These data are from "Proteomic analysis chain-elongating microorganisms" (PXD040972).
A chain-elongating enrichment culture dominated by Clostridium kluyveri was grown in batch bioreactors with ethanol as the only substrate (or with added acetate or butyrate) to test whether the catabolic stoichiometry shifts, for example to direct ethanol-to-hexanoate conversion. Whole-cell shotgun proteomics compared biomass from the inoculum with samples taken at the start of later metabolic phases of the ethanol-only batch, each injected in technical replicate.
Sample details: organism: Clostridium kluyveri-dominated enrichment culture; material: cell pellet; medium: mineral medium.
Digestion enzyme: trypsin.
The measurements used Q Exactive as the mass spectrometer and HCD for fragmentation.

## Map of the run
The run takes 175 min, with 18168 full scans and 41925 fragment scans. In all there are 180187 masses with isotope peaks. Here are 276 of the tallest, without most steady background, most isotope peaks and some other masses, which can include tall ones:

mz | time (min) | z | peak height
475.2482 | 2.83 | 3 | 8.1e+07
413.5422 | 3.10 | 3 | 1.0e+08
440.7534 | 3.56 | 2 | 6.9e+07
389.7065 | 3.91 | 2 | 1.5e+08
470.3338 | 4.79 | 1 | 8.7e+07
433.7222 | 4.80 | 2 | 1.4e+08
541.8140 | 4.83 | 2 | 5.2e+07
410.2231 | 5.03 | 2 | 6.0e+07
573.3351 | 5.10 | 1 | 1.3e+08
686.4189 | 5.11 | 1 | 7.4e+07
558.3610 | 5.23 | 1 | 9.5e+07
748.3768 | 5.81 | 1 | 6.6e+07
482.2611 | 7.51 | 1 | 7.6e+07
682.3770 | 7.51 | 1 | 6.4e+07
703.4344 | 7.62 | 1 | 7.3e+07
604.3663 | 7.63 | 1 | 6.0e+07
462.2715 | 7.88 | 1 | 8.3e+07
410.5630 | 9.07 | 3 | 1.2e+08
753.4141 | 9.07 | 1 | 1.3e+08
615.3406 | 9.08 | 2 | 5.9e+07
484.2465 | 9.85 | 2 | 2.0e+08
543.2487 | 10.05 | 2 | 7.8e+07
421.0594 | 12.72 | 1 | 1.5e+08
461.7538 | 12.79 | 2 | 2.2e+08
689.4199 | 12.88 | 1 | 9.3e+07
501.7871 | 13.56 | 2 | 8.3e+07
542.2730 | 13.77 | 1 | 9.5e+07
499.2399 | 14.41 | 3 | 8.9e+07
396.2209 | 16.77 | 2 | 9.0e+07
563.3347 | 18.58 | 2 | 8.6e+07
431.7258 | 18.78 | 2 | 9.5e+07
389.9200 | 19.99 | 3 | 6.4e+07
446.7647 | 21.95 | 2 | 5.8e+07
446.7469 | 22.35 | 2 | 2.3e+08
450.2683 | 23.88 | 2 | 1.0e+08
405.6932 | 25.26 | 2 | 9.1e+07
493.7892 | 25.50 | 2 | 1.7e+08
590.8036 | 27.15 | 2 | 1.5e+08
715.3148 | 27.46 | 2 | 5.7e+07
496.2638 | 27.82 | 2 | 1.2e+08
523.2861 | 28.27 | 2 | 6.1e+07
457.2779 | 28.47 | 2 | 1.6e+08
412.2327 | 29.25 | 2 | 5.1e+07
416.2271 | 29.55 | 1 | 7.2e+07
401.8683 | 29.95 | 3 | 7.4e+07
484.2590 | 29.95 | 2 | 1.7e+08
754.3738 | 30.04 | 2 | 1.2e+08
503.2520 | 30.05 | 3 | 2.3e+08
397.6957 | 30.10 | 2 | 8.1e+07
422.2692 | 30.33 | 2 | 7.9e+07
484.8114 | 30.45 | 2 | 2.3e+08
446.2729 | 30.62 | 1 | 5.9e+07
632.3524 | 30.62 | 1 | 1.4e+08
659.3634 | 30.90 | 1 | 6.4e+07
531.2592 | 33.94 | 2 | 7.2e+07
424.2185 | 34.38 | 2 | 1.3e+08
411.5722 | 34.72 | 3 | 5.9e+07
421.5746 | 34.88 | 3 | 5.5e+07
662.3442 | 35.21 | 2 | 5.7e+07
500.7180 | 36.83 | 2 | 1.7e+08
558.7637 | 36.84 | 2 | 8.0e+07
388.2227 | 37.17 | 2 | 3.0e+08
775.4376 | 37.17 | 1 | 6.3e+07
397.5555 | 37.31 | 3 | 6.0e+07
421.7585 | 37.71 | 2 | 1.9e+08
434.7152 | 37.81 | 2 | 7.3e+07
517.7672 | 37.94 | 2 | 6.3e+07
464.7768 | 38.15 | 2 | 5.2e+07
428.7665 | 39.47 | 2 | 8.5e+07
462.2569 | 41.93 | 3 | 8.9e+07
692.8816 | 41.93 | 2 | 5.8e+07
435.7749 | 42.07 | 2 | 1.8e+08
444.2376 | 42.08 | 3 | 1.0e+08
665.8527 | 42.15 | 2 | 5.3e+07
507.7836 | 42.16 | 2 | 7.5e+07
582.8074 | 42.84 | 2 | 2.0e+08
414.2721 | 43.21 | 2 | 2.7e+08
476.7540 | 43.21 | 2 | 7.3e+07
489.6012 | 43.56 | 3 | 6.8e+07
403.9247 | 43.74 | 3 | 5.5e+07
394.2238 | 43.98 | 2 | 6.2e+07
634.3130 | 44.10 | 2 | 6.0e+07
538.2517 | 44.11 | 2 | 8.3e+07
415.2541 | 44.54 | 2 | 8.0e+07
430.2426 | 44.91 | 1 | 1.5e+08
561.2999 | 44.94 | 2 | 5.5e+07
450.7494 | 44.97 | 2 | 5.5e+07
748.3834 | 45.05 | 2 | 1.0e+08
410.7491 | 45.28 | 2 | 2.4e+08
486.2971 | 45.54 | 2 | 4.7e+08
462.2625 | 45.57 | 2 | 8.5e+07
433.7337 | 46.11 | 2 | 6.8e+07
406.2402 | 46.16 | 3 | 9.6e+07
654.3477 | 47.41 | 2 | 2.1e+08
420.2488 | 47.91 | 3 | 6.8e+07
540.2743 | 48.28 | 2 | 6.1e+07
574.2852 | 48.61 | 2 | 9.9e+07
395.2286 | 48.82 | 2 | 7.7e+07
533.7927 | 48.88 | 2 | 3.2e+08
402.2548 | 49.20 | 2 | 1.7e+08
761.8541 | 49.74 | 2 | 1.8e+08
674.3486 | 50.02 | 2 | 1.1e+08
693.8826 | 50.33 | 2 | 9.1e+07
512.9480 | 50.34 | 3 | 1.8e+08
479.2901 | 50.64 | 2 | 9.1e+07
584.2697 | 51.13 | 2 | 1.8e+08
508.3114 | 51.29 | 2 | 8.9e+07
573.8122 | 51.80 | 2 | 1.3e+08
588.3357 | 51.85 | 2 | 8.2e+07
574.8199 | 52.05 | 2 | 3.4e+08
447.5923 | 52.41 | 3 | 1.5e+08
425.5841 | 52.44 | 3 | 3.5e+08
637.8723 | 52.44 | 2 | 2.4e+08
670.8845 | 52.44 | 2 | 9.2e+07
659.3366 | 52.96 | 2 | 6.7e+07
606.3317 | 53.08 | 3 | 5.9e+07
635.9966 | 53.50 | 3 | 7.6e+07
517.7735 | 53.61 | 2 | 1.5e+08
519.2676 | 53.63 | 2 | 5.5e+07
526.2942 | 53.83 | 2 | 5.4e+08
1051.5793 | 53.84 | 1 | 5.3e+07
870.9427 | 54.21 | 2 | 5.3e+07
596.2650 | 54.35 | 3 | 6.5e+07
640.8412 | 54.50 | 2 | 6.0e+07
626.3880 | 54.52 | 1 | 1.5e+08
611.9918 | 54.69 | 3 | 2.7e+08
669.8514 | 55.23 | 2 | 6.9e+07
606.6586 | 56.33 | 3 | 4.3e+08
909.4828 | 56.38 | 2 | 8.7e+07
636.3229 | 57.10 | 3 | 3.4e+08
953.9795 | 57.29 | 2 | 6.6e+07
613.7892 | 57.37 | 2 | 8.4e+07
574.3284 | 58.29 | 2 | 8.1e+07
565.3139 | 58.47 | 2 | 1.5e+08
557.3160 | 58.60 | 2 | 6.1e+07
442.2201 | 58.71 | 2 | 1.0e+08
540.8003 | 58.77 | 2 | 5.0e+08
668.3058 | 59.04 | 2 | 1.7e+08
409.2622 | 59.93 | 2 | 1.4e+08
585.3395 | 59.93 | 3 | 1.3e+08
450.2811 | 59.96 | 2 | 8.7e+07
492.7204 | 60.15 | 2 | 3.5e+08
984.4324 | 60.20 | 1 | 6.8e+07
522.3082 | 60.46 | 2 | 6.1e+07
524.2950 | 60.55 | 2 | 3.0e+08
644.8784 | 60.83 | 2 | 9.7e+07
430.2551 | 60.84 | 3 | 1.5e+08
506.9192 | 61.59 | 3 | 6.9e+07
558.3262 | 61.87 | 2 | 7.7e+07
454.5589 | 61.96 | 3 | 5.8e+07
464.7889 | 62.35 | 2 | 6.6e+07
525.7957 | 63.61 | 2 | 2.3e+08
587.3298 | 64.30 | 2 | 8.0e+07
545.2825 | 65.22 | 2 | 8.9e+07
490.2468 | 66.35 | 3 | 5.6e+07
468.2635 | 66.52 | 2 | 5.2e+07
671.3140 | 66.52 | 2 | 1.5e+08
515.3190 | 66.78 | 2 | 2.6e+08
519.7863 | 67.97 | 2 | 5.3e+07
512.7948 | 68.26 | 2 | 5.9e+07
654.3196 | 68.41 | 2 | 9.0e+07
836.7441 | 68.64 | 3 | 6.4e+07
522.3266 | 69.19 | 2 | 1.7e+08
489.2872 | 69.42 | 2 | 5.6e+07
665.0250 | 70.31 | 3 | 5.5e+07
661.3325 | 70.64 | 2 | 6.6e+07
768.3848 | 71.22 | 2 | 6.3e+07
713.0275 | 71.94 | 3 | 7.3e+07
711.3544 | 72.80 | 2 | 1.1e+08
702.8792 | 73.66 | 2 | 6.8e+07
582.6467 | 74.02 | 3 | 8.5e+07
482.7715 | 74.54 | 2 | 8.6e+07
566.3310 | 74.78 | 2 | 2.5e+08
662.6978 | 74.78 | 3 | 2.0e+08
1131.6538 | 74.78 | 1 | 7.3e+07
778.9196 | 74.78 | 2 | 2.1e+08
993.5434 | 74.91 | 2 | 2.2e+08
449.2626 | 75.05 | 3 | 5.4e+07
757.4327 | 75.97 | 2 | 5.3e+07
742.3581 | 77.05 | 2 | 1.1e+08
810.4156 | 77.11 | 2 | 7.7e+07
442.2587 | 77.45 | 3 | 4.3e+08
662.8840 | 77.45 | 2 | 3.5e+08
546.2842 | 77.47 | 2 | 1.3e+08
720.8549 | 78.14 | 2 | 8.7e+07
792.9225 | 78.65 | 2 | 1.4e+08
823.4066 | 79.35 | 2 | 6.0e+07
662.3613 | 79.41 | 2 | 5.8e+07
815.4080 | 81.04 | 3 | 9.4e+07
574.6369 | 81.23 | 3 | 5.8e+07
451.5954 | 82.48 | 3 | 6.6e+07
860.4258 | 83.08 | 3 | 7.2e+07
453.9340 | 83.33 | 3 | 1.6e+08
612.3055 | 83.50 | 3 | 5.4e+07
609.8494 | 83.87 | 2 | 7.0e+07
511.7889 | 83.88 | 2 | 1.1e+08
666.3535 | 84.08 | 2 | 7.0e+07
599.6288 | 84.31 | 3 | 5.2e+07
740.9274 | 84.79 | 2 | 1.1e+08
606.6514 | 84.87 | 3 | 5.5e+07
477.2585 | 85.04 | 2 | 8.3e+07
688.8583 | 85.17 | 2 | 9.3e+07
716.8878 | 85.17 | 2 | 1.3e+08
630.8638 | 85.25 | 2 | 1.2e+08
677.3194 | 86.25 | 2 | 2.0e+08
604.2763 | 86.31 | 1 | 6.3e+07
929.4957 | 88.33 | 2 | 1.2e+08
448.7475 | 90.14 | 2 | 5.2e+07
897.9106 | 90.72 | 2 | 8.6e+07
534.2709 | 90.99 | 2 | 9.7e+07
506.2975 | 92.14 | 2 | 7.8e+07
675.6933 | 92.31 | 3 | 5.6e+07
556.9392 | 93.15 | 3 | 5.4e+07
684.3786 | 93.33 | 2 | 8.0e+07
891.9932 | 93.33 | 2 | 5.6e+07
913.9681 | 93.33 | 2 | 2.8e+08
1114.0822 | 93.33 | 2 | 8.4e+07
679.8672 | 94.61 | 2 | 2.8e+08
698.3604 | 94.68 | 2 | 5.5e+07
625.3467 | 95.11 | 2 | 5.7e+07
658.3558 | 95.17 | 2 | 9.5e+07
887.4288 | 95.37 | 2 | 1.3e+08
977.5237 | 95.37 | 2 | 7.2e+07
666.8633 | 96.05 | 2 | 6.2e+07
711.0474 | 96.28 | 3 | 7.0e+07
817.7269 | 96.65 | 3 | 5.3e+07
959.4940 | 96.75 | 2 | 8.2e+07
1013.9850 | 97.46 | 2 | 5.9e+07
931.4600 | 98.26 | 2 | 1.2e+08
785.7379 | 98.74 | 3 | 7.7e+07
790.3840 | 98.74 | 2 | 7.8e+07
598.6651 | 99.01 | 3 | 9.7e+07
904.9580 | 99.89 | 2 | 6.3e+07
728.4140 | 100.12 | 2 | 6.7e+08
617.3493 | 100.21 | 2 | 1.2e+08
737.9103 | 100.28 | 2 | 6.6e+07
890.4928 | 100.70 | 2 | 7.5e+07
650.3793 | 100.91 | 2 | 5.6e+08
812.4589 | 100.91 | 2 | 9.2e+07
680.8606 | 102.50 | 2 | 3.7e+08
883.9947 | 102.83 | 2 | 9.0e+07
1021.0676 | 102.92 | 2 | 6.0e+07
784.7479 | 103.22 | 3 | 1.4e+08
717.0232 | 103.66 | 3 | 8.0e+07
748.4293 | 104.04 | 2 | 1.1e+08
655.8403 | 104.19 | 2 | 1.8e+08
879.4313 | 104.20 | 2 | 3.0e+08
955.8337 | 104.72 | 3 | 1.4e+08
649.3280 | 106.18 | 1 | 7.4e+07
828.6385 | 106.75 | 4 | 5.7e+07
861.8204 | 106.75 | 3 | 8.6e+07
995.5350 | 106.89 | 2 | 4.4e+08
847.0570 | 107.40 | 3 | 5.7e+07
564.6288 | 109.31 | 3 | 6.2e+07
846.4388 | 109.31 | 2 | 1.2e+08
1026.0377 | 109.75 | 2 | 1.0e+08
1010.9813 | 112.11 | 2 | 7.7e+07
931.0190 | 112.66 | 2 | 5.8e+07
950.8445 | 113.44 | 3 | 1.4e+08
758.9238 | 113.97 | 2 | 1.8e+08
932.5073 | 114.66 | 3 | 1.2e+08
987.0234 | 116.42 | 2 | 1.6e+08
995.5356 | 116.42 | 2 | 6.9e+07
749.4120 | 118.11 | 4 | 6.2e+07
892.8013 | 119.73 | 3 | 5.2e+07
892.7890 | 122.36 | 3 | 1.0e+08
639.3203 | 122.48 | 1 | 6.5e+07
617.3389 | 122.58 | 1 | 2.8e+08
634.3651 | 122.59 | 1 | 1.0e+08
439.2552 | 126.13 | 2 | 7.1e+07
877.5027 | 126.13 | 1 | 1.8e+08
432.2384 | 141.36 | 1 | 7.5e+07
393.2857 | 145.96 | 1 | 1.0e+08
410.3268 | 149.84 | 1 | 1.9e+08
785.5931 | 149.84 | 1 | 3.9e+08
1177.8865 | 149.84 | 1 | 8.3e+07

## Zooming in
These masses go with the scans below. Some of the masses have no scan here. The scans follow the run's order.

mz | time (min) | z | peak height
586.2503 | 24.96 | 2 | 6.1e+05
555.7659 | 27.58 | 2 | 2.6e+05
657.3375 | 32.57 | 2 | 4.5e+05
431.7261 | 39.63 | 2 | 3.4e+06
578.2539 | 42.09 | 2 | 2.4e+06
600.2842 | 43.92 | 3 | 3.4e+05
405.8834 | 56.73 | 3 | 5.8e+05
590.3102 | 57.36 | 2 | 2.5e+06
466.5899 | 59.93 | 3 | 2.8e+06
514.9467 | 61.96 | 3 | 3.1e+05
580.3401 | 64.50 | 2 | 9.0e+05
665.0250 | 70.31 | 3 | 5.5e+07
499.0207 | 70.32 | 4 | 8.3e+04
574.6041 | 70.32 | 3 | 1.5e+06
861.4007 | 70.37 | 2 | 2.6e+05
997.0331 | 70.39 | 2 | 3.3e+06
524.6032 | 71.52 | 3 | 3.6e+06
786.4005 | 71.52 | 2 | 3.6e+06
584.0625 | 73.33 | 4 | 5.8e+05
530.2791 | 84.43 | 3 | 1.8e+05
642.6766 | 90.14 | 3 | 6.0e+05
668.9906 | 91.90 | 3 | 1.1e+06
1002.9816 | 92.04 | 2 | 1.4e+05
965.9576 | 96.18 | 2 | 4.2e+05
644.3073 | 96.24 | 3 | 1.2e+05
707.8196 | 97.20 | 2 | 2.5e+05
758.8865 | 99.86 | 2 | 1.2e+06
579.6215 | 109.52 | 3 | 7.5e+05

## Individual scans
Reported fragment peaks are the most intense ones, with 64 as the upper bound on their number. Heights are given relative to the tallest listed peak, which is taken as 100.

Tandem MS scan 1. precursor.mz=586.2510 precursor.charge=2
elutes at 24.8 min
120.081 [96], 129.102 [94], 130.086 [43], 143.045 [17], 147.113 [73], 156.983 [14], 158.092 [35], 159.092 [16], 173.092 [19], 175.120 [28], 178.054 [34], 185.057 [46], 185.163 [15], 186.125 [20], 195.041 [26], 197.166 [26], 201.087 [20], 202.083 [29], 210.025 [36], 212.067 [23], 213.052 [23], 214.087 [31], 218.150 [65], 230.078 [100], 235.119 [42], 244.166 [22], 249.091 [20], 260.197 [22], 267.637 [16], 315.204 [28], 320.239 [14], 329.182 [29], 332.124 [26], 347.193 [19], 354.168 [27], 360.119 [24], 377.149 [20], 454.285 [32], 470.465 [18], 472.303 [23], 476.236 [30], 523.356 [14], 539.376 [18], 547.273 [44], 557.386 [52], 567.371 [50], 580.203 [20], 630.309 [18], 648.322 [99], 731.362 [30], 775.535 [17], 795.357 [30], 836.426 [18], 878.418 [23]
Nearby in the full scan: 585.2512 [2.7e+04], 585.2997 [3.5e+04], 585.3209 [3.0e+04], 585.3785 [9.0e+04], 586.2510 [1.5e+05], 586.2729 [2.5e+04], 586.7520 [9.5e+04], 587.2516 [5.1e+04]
Annotation:
- y1 +K, 147.11
- y2 +A, 218.15
- y3 +E, 347.19
- y4 +E, 476.24
- y5 +A, 547.27
- y6 +T, 648.32
- y7 +M(ox), 795.36
- b2 +DN, 230.08
- b3 +F, 377.15
- y1-H2O, 129.10
- y1-NH3, 130.09
- y3-H2O, 329.18
- y6-H2O, 630.31
- y7-CH4SO, 731.36
- b2-H2O, 212.07
- b2-NH3, 213.05
- b3-NH3, 360.12
- a2, 202.08
- internal-TA, 173.09
- internal-AE, 201.09
- internal-M(ox)T, 249.09
- F immonium, 120.08
Peptide candidates:
1. DNFM(ox)TAEEAK | 99%

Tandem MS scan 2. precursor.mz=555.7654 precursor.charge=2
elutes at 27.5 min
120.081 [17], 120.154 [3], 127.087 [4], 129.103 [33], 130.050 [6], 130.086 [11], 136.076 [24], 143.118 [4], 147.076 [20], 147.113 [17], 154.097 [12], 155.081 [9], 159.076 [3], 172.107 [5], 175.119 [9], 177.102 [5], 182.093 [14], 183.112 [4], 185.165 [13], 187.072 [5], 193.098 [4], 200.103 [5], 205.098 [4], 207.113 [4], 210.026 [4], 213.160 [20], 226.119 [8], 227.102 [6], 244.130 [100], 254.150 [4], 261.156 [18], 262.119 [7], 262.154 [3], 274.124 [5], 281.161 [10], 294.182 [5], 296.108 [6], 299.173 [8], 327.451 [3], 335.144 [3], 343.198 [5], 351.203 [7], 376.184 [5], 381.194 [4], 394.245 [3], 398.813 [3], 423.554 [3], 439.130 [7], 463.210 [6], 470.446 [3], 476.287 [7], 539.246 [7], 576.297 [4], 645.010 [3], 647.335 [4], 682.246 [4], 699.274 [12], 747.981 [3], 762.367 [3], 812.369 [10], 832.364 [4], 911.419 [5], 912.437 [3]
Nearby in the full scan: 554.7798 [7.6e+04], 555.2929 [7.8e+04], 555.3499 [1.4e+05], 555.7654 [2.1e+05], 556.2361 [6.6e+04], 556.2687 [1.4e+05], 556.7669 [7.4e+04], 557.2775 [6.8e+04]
Annotation:
- y1 +K, 147.11
- y2 +N, 261.16
- y3 +D, 376.18
- y4 +Y, 539.25
- y5 +C(cam), 699.27
- y6 +I, 812.37
- y7 +V, 911.42
- b2 +QA, 200.10
- b3 +V, 299.17
- y1-H2O, 129.10
- y1-NH3, 130.09
- y2-NH3, 244.13
- y5-NH3, 682.25
- b2-H2O, 182.09
- b3-H2O, 281.16
- b4-H2O, 394.25
- b7-H2O, 832.36
- a2, 172.11
- internal-VI-CO, 185.17
- internal-VI, 213.16
- internal-IC(cam), 274.12
- internal-C(cam)YD, 439.13
- Y immonium, 136.08
Peptide candidates:
1. QAVIC(cam)YDNK | 99%

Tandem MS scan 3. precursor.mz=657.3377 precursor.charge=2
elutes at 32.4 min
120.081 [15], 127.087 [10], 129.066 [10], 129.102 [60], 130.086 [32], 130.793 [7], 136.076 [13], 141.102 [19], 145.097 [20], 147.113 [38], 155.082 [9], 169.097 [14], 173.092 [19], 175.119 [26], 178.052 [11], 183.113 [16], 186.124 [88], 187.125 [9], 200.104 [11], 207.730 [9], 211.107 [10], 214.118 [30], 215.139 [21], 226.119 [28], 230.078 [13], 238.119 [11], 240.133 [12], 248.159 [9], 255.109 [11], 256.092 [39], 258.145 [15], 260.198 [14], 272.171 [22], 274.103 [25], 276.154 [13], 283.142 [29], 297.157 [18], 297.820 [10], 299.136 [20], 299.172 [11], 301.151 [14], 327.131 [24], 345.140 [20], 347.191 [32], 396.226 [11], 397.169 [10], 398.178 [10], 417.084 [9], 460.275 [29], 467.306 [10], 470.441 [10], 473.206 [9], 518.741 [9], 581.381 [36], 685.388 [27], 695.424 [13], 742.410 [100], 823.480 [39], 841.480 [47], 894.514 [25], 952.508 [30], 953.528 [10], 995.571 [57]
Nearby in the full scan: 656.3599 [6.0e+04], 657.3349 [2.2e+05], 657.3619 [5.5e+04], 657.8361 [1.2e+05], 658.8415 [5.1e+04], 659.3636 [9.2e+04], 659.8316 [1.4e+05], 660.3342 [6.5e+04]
Annotation:
- y1 +K, 147.11
- y2 +E, 276.15
- y3 +A, 347.19
- y4 +I, 460.28
- y6 +PQ, 685.39
- y7 +G, 742.41
- y8 +V, 841.48
- b3 +GDT, 274.10
- b4 +A, 345.14
- b5 +Q, 473.21
- y1-H2O, 129.10
- y1-NH3, 130.09
- y2-H2O, 258.15
- y9-NH3, 952.51
- b3-H2O, 256.09
- b4-H2O, 327.13
- internal-GPQ, 283.14
- internal-AQV, 299.17
- internal-TAQ, 301.15
- internal-GPQI, 396.23
Peptide candidates:
1. GDTAQVGPQIAEK | 99%

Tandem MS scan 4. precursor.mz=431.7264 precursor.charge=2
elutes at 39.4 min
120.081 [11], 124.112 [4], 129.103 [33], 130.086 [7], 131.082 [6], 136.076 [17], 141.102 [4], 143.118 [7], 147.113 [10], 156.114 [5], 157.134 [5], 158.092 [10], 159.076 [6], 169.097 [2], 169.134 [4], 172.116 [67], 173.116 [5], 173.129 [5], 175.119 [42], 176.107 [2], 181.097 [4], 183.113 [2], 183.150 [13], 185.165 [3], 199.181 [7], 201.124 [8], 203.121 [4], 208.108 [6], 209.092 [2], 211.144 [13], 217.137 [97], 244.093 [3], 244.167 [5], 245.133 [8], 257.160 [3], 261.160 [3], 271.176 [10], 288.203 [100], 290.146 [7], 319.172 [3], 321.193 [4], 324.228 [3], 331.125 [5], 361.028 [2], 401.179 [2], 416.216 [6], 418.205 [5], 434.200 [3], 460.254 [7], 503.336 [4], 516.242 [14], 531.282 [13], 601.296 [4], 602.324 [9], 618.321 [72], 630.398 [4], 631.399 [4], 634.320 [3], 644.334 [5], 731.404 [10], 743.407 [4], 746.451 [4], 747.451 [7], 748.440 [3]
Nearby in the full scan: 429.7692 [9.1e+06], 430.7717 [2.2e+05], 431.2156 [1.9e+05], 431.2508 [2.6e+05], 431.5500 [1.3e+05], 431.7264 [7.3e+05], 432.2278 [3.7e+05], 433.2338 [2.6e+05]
Annotation:
- y1 +R, 175.12
- y2 +L, 288.20
- y4 +GD, 460.25
- y5 +A, 531.28
- y6 +S, 618.32
- y7 +I, 731.40
- b2 +MI, 245.13
- y1-NH3, 158.09
- y2-NH3, 271.18
- y6-NH3, 601.30
- a2, 217.14
- internal-SA-CO, 131.08
- internal-SA, 159.08
- internal-IS-CO, 173.13
- internal-IS-H2O, 183.11
- internal-IS, 201.12
- internal-AGD, 244.09
- internal-SAGD, 331.13
Peptide candidates:
1. MISAGDLR | 99%

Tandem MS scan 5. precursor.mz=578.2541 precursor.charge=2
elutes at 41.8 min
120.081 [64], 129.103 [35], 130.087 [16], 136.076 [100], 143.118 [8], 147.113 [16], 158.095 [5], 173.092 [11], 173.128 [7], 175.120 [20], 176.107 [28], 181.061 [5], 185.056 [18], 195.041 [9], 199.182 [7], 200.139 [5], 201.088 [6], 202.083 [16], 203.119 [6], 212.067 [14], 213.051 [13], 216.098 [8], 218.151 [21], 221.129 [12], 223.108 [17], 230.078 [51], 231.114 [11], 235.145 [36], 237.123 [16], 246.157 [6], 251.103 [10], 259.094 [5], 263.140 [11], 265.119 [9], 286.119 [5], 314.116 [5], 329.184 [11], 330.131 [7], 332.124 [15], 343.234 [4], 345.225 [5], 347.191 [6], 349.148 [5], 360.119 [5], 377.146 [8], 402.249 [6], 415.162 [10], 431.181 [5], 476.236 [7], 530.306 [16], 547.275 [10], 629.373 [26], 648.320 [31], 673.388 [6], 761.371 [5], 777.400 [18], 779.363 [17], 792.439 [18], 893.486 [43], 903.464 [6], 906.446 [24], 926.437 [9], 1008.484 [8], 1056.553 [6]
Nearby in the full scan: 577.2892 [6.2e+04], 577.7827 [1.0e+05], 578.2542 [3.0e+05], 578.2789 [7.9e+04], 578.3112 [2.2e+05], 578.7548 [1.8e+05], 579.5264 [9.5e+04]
Compared with scan 1, the neutral mass is about 15.99 Da lighter. Shared peaks include scan 1's b2, b3, y1, y2, y3, y4, y5 and y6. Moved by the same mass: scan 1's y7 to 779.36.
Annotation:
- y1 +K, 147.11
- y2 +A, 218.15
- y3 +E, 347.19
- y4 +E, 476.24
- y5 +A, 547.28
- y6 +T, 648.32
- y7 +M, 779.36
- y8 +F, 926.44
- b2 +DN, 230.08
- b3 +F, 377.15
- y1-H2O, 129.10
- y1-NH3, 130.09
- y2-H2O, 200.14
- y3-H2O, 329.18
- b2-H2O, 212.07
- b2-NH3, 213.05
- b3-NH3, 360.12
- a2, 202.08
- a3, 349.15
- internal-AEE, 330.13
- internal-TAEE, 431.18
- F immonium, 120.08
Peptide candidates:
1. DNFMTAEEAK | 99%

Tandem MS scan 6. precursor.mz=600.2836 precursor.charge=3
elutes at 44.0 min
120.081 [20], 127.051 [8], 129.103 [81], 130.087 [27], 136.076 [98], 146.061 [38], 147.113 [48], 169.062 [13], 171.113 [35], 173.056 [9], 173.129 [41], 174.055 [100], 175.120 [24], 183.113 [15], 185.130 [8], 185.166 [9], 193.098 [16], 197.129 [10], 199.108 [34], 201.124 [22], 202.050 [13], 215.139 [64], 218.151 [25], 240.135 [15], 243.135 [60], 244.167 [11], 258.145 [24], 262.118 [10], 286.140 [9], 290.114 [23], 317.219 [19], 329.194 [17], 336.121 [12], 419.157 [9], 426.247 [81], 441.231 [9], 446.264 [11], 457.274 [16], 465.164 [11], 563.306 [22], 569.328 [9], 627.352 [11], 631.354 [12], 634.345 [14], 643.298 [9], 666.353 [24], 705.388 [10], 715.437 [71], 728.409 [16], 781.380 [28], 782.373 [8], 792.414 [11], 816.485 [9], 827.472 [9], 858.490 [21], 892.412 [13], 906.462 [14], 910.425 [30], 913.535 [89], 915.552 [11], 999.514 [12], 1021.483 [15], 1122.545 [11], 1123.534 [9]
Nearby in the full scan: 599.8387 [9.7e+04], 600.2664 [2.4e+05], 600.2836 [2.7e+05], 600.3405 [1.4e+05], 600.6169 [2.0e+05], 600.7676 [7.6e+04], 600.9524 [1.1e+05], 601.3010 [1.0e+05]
Annotation: -
Peptide candidates: not identified

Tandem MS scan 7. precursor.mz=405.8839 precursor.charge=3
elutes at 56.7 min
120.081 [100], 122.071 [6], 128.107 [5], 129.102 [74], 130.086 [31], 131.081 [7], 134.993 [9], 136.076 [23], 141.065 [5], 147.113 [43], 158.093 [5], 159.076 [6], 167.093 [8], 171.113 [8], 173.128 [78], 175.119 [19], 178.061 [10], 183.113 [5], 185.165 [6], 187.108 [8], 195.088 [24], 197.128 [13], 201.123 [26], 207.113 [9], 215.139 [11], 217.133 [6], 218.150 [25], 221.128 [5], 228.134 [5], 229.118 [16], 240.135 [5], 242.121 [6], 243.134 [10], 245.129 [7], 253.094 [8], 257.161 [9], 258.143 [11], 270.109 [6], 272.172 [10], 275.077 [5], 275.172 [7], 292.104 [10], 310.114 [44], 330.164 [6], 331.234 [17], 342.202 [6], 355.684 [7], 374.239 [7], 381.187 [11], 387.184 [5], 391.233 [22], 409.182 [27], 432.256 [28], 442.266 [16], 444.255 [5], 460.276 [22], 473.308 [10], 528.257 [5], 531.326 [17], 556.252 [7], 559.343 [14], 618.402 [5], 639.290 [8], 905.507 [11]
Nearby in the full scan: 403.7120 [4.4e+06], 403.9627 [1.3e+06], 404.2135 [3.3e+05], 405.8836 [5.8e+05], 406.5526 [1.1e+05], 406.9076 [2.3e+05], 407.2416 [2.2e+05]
Annotation:
- y1 +K, 147.11
- y2 +A, 218.15
- y3 +L, 331.23
- y4 +E, 460.28
- y5 +V, 559.34
- b2 +GH, 195.09
- b3 +D, 310.11
- b4 +V, 409.18
- b5 +F, 556.25
- y1-H2O, 129.10
- y1-NH3, 130.09
- y2-NH3, 201.12
- y4-H2O, 442.27
- b3-H2O, 292.10
- b6-H2O, 639.29
- a2, 167.09
- a4, 381.19
- a5, 528.26
- internal-EL-CO, 215.14
- internal-VE, 229.12
- internal-EL, 243.13
- internal-HD, 253.09
- internal-TVE, 330.16
- internal-VEL, 342.20
- F immonium, 120.08
Peptide candidates:
1. GHDVFTVELAK | 99%

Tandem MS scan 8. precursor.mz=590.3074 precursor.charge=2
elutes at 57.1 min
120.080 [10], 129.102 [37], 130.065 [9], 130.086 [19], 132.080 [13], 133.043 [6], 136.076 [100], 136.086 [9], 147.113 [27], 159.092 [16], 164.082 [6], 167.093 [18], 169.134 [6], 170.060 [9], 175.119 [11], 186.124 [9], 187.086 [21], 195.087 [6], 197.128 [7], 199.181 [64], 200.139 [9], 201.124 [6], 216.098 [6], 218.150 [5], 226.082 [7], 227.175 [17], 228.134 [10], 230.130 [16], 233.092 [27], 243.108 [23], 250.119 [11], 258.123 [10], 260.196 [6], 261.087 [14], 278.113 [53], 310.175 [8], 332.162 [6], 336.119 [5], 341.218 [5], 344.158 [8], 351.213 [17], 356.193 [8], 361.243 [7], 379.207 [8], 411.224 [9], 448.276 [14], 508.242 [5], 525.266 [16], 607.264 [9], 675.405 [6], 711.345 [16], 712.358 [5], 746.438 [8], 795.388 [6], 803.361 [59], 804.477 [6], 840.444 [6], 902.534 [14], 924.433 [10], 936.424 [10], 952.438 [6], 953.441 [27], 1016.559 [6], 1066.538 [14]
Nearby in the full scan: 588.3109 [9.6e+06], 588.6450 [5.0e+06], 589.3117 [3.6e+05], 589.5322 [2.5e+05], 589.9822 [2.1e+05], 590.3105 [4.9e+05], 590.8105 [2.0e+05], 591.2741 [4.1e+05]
Annotation:
- y1 +K, 147.11
- y2 +Y, 310.18
- y3 +T, 411.22
- y4 +N, 525.27
- y5 +W, 711.35
- y7 +NQ, 953.44
- y8 +L, 1066.54
- b2 +IL, 227.18
- b3 +N, 341.22
- y1-H2O, 129.10
- y1-NH3, 130.09
- y4-NH3, 508.24
- y7-NH3, 936.42
- a2, 199.18
- internal-LNQ, 356.19
- Y immonium, 136.08
- W immonium, 159.09
Peptide candidates:
1. ILNQWNTYK | 90%

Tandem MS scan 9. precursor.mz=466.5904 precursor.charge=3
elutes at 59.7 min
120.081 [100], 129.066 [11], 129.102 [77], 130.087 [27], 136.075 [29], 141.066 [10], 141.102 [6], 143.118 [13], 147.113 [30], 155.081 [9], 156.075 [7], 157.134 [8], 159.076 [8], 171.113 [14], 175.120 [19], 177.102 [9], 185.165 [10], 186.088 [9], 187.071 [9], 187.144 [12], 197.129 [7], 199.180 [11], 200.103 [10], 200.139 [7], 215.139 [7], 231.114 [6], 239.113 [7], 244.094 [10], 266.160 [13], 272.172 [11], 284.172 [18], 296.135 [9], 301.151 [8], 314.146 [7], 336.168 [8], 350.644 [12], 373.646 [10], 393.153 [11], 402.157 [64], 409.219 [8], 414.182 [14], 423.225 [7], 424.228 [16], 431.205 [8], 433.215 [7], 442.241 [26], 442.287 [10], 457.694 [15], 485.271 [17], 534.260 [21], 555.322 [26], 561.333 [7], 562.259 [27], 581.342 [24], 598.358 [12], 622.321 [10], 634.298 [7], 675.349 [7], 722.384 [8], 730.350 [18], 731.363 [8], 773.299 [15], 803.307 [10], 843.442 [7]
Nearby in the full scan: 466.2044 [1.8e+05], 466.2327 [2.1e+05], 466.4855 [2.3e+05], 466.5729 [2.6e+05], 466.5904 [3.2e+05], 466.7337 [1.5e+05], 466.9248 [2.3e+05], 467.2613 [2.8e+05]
Annotation:
- y1 +K, 147.11
- y2 +H, 284.17
- y4 +GT, 442.24
- y5 +L, 555.32
- b4, 431.21
- b7 +LGE, 730.35
- b8 +L, 843.44
- y1-H2O, 129.10
- y1-NH3, 130.09
- y2-H2O, 266.16
- y4-H2O, 424.23
- b4-NH3, 414.18
Peptide candidates:
1. KGMNLGELLGTHK | 99%
Probable co-eluting peptide: FREELTAQFEK [z=3] - y3 423.23, b4 562.26, y5 622.32, b5 675.35

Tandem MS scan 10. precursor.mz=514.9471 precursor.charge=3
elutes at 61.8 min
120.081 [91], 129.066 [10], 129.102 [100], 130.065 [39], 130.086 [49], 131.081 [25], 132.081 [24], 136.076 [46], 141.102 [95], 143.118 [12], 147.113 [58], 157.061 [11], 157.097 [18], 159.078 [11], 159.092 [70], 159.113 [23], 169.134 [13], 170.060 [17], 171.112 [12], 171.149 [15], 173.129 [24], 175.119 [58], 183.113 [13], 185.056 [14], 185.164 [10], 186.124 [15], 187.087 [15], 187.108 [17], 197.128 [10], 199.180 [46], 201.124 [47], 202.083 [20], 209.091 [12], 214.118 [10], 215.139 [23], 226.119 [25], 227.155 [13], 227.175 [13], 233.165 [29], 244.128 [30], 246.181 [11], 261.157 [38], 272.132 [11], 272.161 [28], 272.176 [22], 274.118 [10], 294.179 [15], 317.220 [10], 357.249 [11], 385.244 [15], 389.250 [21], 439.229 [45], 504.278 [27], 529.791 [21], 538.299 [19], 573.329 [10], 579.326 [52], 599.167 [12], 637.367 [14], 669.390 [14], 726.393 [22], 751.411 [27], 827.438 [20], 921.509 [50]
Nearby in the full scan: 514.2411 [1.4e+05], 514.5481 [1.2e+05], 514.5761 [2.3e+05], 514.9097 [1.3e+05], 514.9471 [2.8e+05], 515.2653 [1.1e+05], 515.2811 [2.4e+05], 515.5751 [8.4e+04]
Annotation:
- y1 +R, 175.12
- y3 +YT, 439.23
- y4 +V, 538.30
- y5 +V, 637.37
- y6 +N, 751.41
- y8 +GI, 921.51
- y9 2+ +H, 529.79
- b2 +IL, 227.18
- a2, 199.18
- Y immonium, 136.08
Peptide candidates:
1. ILEEHGINVVYTR | 99%

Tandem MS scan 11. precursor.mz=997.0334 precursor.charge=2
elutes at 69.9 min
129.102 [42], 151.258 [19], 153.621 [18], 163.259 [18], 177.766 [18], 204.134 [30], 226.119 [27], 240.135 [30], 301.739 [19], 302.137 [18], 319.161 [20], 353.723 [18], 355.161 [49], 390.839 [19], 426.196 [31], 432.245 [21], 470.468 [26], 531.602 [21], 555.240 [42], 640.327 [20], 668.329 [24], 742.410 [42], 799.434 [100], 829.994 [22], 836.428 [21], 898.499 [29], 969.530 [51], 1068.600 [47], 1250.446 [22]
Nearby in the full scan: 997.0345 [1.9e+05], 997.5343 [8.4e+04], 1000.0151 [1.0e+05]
Annotation:
- y2 +GK, 204.13
- y3 +D, 319.16
- y4 +I, 432.25
- y8, 742.41
- y9 +G, 799.43
- y10 +V, 898.50
- y11 +A, 969.53
- y12 +V, 1068.60
- y1-H2O, 129.10
- y3-NH3, 302.14
- b2-H2O, 240.14
- internal-PQ, 226.12
- internal-PQE, 355.16
- internal-PQEA, 426.20
- internal-PQEAE, 555.24
- internal-PQEAEI, 668.33
Peptide candidates:
1. EKPQEAEIVAVGPGGVIDGK | 90%

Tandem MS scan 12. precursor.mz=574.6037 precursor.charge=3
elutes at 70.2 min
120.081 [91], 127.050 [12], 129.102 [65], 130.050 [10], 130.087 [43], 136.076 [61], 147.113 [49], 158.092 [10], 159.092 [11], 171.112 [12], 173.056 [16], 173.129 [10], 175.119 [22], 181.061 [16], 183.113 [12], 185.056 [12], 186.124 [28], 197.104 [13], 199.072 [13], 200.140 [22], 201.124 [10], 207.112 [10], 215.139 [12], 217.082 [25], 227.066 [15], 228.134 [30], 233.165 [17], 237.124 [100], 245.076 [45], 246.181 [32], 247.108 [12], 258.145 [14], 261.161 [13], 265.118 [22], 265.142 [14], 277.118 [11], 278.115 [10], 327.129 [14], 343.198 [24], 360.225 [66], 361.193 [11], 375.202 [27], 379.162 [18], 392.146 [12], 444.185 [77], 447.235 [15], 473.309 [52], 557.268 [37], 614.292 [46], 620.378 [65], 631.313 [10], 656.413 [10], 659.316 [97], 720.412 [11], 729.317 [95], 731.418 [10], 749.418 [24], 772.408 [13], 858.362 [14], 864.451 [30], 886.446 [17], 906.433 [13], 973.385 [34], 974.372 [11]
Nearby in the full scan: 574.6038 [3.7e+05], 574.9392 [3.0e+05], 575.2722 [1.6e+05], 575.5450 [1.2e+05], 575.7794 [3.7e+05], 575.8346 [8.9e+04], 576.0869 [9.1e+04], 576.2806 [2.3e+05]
Annotation:
- y1 +K, 147.11
- y2 +V, 246.18
- y3 +N, 360.23
- y4 +I, 473.31
- y5 +F, 620.38
- y6 +E, 749.42
- y7 +D, 864.45
- b4, 444.19
- b5 +L, 557.27
- b6 +G, 614.29
- b7 +D, 729.32
- b8 +E, 858.36
- b9 +D, 973.39
- y1-H2O, 129.10
- y1-NH3, 130.09
- y3-NH3, 343.20
- b2-NH3, 197.10
- internal-LG, 171.11
- internal-GD, 173.06
- internal-IN-CO, 200.14
- internal-DE-CO, 217.08
- internal-DE-H2O, 227.07
- internal-IN, 228.13
- internal-FI-CO, 233.17
- internal-DE, 245.08
- internal-FI, 261.16
- internal-EF, 277.12
- internal-FIN, 375.20
- internal-DEF, 392.15
- F immonium, 120.08
Peptide candidates:
1. GRDDLGDEDEFINVK | 99%

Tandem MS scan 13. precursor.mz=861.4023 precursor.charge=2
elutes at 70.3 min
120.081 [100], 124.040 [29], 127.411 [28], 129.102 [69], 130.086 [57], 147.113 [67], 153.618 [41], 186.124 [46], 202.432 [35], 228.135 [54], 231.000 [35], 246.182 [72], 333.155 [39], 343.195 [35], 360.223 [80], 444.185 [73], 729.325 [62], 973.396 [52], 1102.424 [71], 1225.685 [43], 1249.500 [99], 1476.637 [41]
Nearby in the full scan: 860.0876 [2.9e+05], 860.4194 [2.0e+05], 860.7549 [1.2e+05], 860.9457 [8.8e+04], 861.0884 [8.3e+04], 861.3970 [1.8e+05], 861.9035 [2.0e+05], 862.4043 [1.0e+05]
The same neutral mass as scan 12, in a different charge state and at about the same time. The peaks in common include scan 12's b4, b7, b9, y1, y2 and y3.
Annotation:
- y1 +K, 147.11
- y2 +V, 246.18
- y3 +N, 360.22
- b4, 444.19
- b7 +LGD, 729.33
- b9 +ED, 973.40
- b10 +E, 1102.42
- b11 +F, 1249.50
- b13 +IN, 1476.64
- y1-H2O, 129.10
- y1-NH3, 130.09
- y3-NH3, 343.20
- internal-IN, 228.14
- F immonium, 120.08
Peptide candidates:
1. GRDDLGDEDEFINVK | 99%

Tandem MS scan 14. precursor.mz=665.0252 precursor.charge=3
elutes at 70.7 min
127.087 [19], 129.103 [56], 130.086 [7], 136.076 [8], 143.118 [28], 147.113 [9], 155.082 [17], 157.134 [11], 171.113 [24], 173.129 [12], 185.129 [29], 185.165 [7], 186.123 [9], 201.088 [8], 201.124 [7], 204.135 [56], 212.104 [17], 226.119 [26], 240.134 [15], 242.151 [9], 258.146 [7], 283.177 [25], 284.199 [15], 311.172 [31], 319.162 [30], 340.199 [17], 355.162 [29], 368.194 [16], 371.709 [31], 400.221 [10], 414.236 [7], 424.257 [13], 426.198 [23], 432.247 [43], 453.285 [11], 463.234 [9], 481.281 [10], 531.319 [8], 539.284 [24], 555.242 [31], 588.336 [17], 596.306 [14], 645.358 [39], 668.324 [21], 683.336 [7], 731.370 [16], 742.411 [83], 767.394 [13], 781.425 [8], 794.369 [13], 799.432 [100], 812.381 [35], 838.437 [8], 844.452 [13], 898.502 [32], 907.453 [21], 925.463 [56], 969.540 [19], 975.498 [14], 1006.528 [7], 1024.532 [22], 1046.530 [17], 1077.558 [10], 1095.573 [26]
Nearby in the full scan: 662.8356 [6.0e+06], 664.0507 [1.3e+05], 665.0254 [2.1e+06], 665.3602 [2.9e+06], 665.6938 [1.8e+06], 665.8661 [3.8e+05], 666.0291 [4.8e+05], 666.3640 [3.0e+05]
The same neutral mass as scan 11, in a different charge state. Shared peaks include that scan's y2, y3, y4, y8, y9, y10 and y11.
Annotation:
- y1 +K, 147.11
- y2 +G, 204.14
- y3 +D, 319.16
- y4 +I, 432.25
- y5 +V, 531.32
- y6 +G, 588.34
- y7 +G, 645.36
- y8 +P, 742.41
- y8 2+, 371.71
- y9 +G, 799.43
- y9 2+, 400.22
- y10 +V, 898.50
- y11 +A, 969.54
- b2 +EK, 258.15
- b6, 683.34
- b7 +E, 812.38
- b8 +I, 925.46
- b8 2+, 463.23
- b9 +V, 1024.53
- b10 +A, 1095.57
- y1-H2O, 129.10
- y1-NH3, 130.09
- y2-H2O, 186.12
- y4-H2O, 414.24
- b2-H2O, 240.13
- b7-H2O, 794.37
- b8-H2O, 907.45
- b9-H2O, 1006.53
- b10-H2O, 1077.56
- b10-H2O 2+, 539.28
- internal-GP-CO, 127.09
- internal-VA-CO, 143.12
- internal-GP, 155.08
- internal-VA, 171.11
- internal-EA, 201.09
- internal-GPG, 212.10
- internal-PQ, 226.12
- internal-IVA, 284.20
- internal-VGPG, 311.17
- internal-PQE, 355.16
- internal-PGGVI, 424.26
- internal-PQEA, 426.20
- internal-PQEAE, 555.24
- internal-PQEAEI, 668.32
Peptide candidates:
1. EKPQEAEIVAVGPGGVIDGK | 99%

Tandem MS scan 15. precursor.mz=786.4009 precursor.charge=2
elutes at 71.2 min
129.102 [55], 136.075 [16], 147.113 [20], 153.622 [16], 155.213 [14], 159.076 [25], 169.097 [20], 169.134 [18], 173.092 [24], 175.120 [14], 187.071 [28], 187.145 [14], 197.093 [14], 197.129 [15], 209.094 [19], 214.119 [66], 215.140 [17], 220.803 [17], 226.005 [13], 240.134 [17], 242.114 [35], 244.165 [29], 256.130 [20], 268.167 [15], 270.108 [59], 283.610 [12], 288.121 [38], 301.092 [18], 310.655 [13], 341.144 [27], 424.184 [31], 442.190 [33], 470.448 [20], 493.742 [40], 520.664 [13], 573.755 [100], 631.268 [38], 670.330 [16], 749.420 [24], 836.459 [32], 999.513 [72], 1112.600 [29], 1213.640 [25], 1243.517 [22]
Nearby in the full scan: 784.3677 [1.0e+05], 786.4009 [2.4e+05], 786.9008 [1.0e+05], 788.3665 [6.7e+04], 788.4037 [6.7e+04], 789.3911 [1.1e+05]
Annotation:
- y1 +K, 147.11
- y2 +P, 244.17
- y6, 749.42
- y7 +S, 836.46
- y8 +Y, 999.51
- y9 +I, 1112.60
- y10 +T, 1213.64
- b2 +DA, 187.07
- b3 +T, 288.12
- y1-H2O, 129.10
- b3-H2O, 270.11
- b4-H2O, 341.14
- b5-H2O, 442.19
- a2, 159.08
- Y immonium, 136.08
Peptide candidates:
1. DATATIYSFTEKPK | 99%

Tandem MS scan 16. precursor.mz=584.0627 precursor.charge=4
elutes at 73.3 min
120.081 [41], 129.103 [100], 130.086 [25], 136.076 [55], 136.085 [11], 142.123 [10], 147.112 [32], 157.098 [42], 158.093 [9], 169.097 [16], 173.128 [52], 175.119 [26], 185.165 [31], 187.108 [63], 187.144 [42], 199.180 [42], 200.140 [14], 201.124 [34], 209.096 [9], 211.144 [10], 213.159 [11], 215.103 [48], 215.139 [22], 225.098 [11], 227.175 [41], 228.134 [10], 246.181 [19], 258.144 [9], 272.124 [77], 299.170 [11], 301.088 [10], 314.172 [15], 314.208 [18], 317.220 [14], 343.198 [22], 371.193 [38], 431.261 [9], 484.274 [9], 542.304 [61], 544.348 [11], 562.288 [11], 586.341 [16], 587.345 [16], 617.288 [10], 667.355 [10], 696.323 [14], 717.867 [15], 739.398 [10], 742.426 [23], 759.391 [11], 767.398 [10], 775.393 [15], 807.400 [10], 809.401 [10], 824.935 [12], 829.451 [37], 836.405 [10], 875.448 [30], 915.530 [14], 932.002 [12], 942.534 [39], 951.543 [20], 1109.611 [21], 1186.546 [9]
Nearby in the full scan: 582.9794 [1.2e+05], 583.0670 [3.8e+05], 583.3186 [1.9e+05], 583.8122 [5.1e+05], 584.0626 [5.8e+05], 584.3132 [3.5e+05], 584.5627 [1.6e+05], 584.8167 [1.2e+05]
Annotation: -
Peptide candidates: unidentified

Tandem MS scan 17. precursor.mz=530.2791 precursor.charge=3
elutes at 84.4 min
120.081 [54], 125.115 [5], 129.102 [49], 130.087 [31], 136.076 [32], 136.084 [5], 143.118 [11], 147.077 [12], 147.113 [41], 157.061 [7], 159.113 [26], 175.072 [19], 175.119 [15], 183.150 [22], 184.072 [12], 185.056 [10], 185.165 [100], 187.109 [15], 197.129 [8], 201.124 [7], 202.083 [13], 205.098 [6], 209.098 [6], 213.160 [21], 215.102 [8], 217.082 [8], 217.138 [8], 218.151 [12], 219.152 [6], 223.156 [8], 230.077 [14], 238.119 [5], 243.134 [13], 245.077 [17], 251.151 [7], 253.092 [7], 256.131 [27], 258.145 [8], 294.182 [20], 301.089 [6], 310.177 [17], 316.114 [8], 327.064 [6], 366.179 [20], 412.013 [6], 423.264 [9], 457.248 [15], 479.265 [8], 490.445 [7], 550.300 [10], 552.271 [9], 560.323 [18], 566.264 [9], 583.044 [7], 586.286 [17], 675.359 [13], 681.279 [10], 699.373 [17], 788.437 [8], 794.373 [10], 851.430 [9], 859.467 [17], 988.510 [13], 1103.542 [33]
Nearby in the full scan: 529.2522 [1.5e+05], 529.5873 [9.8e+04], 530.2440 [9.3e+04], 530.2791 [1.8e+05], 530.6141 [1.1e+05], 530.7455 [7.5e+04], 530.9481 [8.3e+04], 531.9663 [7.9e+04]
Annotation:
- y1 +K, 147.11
- y2 +Y, 310.18
- y3 +I, 423.26
- y4 +H, 560.32
- y5 +D, 675.36
- y6 +L, 788.44
- y7 +A, 859.47
- y8 +E, 988.51
- y9 +D, 1103.54
- y9 2+, 552.27
- y1-H2O, 129.10
- y1-NH3, 130.09
- y2-NH3 2+, 147.08
- internal-DEA, 316.11
- internal-LDH, 366.18
- internal-LDHI, 479.27
- Y immonium, 136.08
Peptide candidates:
1. VVSSLDEALDHIYK | 99%

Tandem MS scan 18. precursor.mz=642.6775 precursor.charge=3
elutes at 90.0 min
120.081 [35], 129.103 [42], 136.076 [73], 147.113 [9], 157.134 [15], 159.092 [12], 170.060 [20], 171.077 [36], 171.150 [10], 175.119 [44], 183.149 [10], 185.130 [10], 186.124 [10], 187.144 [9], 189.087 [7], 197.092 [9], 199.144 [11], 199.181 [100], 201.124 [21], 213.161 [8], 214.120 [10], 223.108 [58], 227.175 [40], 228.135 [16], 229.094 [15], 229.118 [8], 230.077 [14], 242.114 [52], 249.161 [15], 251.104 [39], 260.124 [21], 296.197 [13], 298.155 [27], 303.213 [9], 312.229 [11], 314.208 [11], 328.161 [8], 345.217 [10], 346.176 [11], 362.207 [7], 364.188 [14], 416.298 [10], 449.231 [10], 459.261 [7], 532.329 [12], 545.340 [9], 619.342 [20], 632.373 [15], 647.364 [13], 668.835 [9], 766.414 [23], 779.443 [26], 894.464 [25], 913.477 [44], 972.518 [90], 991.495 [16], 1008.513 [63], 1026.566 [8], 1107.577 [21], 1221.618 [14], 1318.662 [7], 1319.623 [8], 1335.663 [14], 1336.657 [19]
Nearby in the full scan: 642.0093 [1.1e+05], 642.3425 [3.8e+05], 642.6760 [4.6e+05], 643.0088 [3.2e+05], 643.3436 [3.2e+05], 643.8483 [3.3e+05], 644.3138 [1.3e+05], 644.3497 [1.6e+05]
Annotation:
- y1 +R, 175.12
- y2 +K, 303.21
- y3 +I, 416.30
- y4 +E, 545.34
- y5 +S, 632.37
- y6 +F, 779.44
- y7 +D, 894.46
- y8 +N, 1008.51
- y9 +V, 1107.58
- y10 +N, 1221.62
- y11 +N, 1335.66
- b2 +IL, 227.18
- b3 +S, 314.21
- y8-NH3, 991.50
- b3-H2O, 296.20
- b4-H2O, 459.26
- a2, 199.18
- internal-NNV, 328.16
- internal-LSY-H2O, 346.18
- internal-LSY, 364.19
- F immonium, 120.08
- Y immonium, 136.08
- y11 13C, 1336.66
Peptide candidates:
1. ILSYINNVNDFSEIKR selected as M+1 | 80%
2. ILSYIN(deam)NVNDFSEIKR | 15%
A deamidated peptide is hard to tell from a heavier isotope of the unmodified one.

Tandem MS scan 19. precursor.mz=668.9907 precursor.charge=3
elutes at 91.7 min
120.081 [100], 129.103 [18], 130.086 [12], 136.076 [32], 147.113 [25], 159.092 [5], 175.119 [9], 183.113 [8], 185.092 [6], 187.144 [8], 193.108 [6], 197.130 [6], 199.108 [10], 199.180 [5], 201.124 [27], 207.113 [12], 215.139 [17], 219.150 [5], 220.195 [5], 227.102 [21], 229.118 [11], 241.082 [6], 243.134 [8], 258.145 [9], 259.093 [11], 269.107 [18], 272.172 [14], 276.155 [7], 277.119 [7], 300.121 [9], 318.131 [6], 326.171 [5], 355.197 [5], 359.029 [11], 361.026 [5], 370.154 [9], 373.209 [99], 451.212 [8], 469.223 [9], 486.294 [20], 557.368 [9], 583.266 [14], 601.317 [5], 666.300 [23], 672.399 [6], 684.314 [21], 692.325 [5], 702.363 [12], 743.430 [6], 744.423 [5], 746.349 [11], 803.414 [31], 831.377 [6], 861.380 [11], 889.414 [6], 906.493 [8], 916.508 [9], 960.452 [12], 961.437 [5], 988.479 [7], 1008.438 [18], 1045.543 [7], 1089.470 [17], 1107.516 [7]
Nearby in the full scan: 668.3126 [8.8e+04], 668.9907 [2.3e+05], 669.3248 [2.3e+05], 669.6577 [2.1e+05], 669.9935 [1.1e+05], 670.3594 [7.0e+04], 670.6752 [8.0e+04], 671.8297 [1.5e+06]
Annotation:
- y1 +K, 147.11
- y2 +E, 276.16
- y3 +P, 373.21
- y4 +I, 486.29
- y5 +D, 601.32
- y6 +T, 702.36
- y7 +T, 803.41
- y8 +I, 916.51
- y9 +E, 1045.54
- b2 +HM, 269.11
- b3 +T, 370.15
- b4 +V, 469.22
- b5 +N, 583.27
- b6 +T, 684.31
- b7 +F, 831.38
- b9 +EE, 1089.47
- y1-H2O, 129.10
- y1-NH3, 130.09
- y2-H2O, 258.15
- y3-H2O, 355.20
- b4-H2O, 451.21
- b6-H2O, 666.30
- internal-TV-H2O, 183.11
- internal-IT-CO, 187.14
- internal-IT-H2O, 197.13
- internal-PE-CO, 199.11
- internal-TV, 201.12
- internal-IT, 215.14
- internal-PE, 227.10
- internal-DI, 229.12
- internal-EE-H2O, 241.08
- internal-EI, 243.13
- internal-EE, 259.09
- internal-FE, 277.12
- internal-TTD-H2O, 300.12
- internal-TTD, 318.13
- internal-DIP, 326.17
- F immonium, 120.08
Peptide candidates:
1. HMTVNTFEEITTDIPEK | 99%

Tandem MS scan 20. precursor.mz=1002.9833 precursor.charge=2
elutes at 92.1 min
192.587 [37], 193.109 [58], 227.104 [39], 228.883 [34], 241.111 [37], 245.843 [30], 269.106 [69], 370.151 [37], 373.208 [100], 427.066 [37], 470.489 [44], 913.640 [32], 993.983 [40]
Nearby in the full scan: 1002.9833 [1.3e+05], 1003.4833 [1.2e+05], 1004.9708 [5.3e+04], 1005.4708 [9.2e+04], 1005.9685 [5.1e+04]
The same neutral mass as scan 19, in a different charge state and at about the same time. Recurring here: that scan's b2, b3 and y3.
Annotation:
- y3 +PEK, 373.21
- b2 +HM, 269.11
- b3 +T, 370.15
- a2, 241.11
- prec-H2O 2+, 993.98
- internal-PE, 227.10
Peptide candidates:
1. HMTVNTFEEITTDIPEK | 60%

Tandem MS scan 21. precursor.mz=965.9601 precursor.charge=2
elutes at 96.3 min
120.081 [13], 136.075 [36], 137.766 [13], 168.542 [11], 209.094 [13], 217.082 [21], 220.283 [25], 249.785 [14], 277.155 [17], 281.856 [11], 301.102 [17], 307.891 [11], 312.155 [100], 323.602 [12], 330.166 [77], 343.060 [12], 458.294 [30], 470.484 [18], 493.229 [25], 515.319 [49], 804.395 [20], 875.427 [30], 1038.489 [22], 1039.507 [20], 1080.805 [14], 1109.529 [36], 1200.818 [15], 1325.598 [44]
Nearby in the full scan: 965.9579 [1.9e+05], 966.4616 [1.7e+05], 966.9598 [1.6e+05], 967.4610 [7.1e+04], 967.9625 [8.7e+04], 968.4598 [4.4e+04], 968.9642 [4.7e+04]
Annotation:
- y4, 458.29
- y5 +G, 515.32
- y7 +C(cam)E, 804.40
- y8 +A, 875.43
- y9 +Y, 1038.49
- y10 +A, 1109.53
- y12 +SE, 1325.60
- b2 +DT, 217.08
- b3 +L, 330.17
- b4 +Y, 493.23
- b3-H2O, 312.16
- internal-LY, 277.16
- Y immonium, 136.08
Peptide candidates:
1. DTLYISEAYAC(cam)EGPTLK | 99%

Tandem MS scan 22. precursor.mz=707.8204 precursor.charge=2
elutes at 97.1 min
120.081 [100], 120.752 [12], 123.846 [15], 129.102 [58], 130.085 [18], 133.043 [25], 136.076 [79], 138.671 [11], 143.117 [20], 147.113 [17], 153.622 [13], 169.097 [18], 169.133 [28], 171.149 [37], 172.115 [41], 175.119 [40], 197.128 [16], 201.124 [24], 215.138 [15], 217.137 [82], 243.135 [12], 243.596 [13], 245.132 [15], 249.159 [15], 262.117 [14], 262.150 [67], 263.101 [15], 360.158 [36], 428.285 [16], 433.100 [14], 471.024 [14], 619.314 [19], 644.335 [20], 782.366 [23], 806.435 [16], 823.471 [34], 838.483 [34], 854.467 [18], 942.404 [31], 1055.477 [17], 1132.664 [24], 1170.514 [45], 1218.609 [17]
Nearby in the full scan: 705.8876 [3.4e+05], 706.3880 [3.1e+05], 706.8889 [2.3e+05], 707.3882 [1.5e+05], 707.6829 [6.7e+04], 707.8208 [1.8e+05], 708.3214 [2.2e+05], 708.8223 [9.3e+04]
Annotation:
- y1 +R, 175.12
- y2 +S, 262.15
- y5 +LED, 619.31
- y6 +Y, 782.37
- y7 +C(cam), 942.40
- y8 +L, 1055.48
- y9 +D, 1170.51
- b2 +ML, 245.13
- b3 +D, 360.16
- a2, 217.14
- C(cam) immonium, 133.04
- Y immonium, 136.08
Peptide candidates:
1. MLDLC(cam)YLEDSR | 99%

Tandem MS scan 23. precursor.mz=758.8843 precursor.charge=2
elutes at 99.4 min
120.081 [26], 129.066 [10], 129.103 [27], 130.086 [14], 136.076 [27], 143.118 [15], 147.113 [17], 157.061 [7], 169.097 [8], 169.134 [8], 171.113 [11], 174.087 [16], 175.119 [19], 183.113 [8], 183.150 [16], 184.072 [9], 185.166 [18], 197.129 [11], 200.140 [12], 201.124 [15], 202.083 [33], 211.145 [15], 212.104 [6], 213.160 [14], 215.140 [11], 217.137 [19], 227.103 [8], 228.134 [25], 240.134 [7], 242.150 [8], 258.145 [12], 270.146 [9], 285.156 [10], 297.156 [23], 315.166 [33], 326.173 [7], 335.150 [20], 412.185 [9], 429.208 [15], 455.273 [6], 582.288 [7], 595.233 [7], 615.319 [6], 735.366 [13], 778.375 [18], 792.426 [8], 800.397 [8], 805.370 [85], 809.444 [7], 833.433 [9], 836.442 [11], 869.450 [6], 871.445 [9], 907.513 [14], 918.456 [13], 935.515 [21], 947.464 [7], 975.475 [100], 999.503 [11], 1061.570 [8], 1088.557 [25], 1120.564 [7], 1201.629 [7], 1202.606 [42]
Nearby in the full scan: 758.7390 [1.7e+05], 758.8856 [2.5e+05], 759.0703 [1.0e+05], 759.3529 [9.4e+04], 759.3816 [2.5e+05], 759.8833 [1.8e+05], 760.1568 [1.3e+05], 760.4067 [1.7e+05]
Annotation:
- y1 +R, 175.12
- y2 +C(cam), 335.15
- y4 +ME, 595.23
- y6 +PI, 805.37
- y7 +L, 918.46
- y8 +G, 975.48
- y9 +I, 1088.56
- y10 +N, 1202.61
- b2 +NS, 202.08
- b3 +I, 315.17
- b4 +N, 429.21
- b8, 809.44
- b2-H2O, 184.07
- b3-H2O, 297.16
- b4-NH3, 412.19
- b6-NH3, 582.29
- b8-NH3, 792.43
- a2, 174.09
- internal-IG-CO, 143.12
- internal-IG, 171.11
- internal-SI-H2O, 183.11
- internal-LP-CO, 183.15
- internal-IN-CO, 200.14
- internal-SI, 201.12
- internal-LP, 211.15
- internal-IN, 228.13
- internal-NIG, 285.16
Peptide candidates:
1. NSINIGLPIMEC(cam)R | 99%

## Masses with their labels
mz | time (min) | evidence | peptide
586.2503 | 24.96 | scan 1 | DNFM(ox)TAEEAK
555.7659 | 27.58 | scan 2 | QAVIC(cam)YDNK
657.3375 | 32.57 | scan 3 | GDTAQVGPQIAEK
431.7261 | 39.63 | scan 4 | MISAGDLR
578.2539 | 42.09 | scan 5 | DNFMTAEEAK
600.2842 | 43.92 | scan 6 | not assigned
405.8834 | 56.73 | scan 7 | GHDVFTVELAK
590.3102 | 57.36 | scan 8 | ILNQWNTYK
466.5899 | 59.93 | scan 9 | KGMNLGELLGTHK
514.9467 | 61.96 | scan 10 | ILEEHGINVVYTR
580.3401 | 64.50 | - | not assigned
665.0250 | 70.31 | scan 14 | EKPQEAEIVAVGPGGVIDGK
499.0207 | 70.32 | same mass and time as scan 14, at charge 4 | EKPQEAEIVAVGPGGVIDGK
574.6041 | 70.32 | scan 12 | GRDDLGDEDEFINVK
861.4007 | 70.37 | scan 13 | GRDDLGDEDEFINVK
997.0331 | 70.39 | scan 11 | EKPQEAEIVAVGPGGVIDGK
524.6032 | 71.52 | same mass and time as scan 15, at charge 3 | DATATIYSFTEKPK
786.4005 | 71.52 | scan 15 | DATATIYSFTEKPK
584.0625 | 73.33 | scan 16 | not assigned
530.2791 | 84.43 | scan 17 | VVSSLDEALDHIYK
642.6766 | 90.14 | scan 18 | ILSYINNVNDFSEIKR selected as M+1 (uncertain)
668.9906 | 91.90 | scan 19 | HMTVNTFEEITTDIPEK
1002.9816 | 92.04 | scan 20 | HMTVNTFEEITTDIPEK (uncertain)
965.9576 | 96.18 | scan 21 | DTLYISEAYAC(cam)EGPTLK
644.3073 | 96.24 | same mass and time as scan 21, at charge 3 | DTLYISEAYAC(cam)EGPTLK
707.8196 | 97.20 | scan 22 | MLDLC(cam)YLEDSR
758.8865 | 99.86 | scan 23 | NSINIGLPIMEC(cam)R
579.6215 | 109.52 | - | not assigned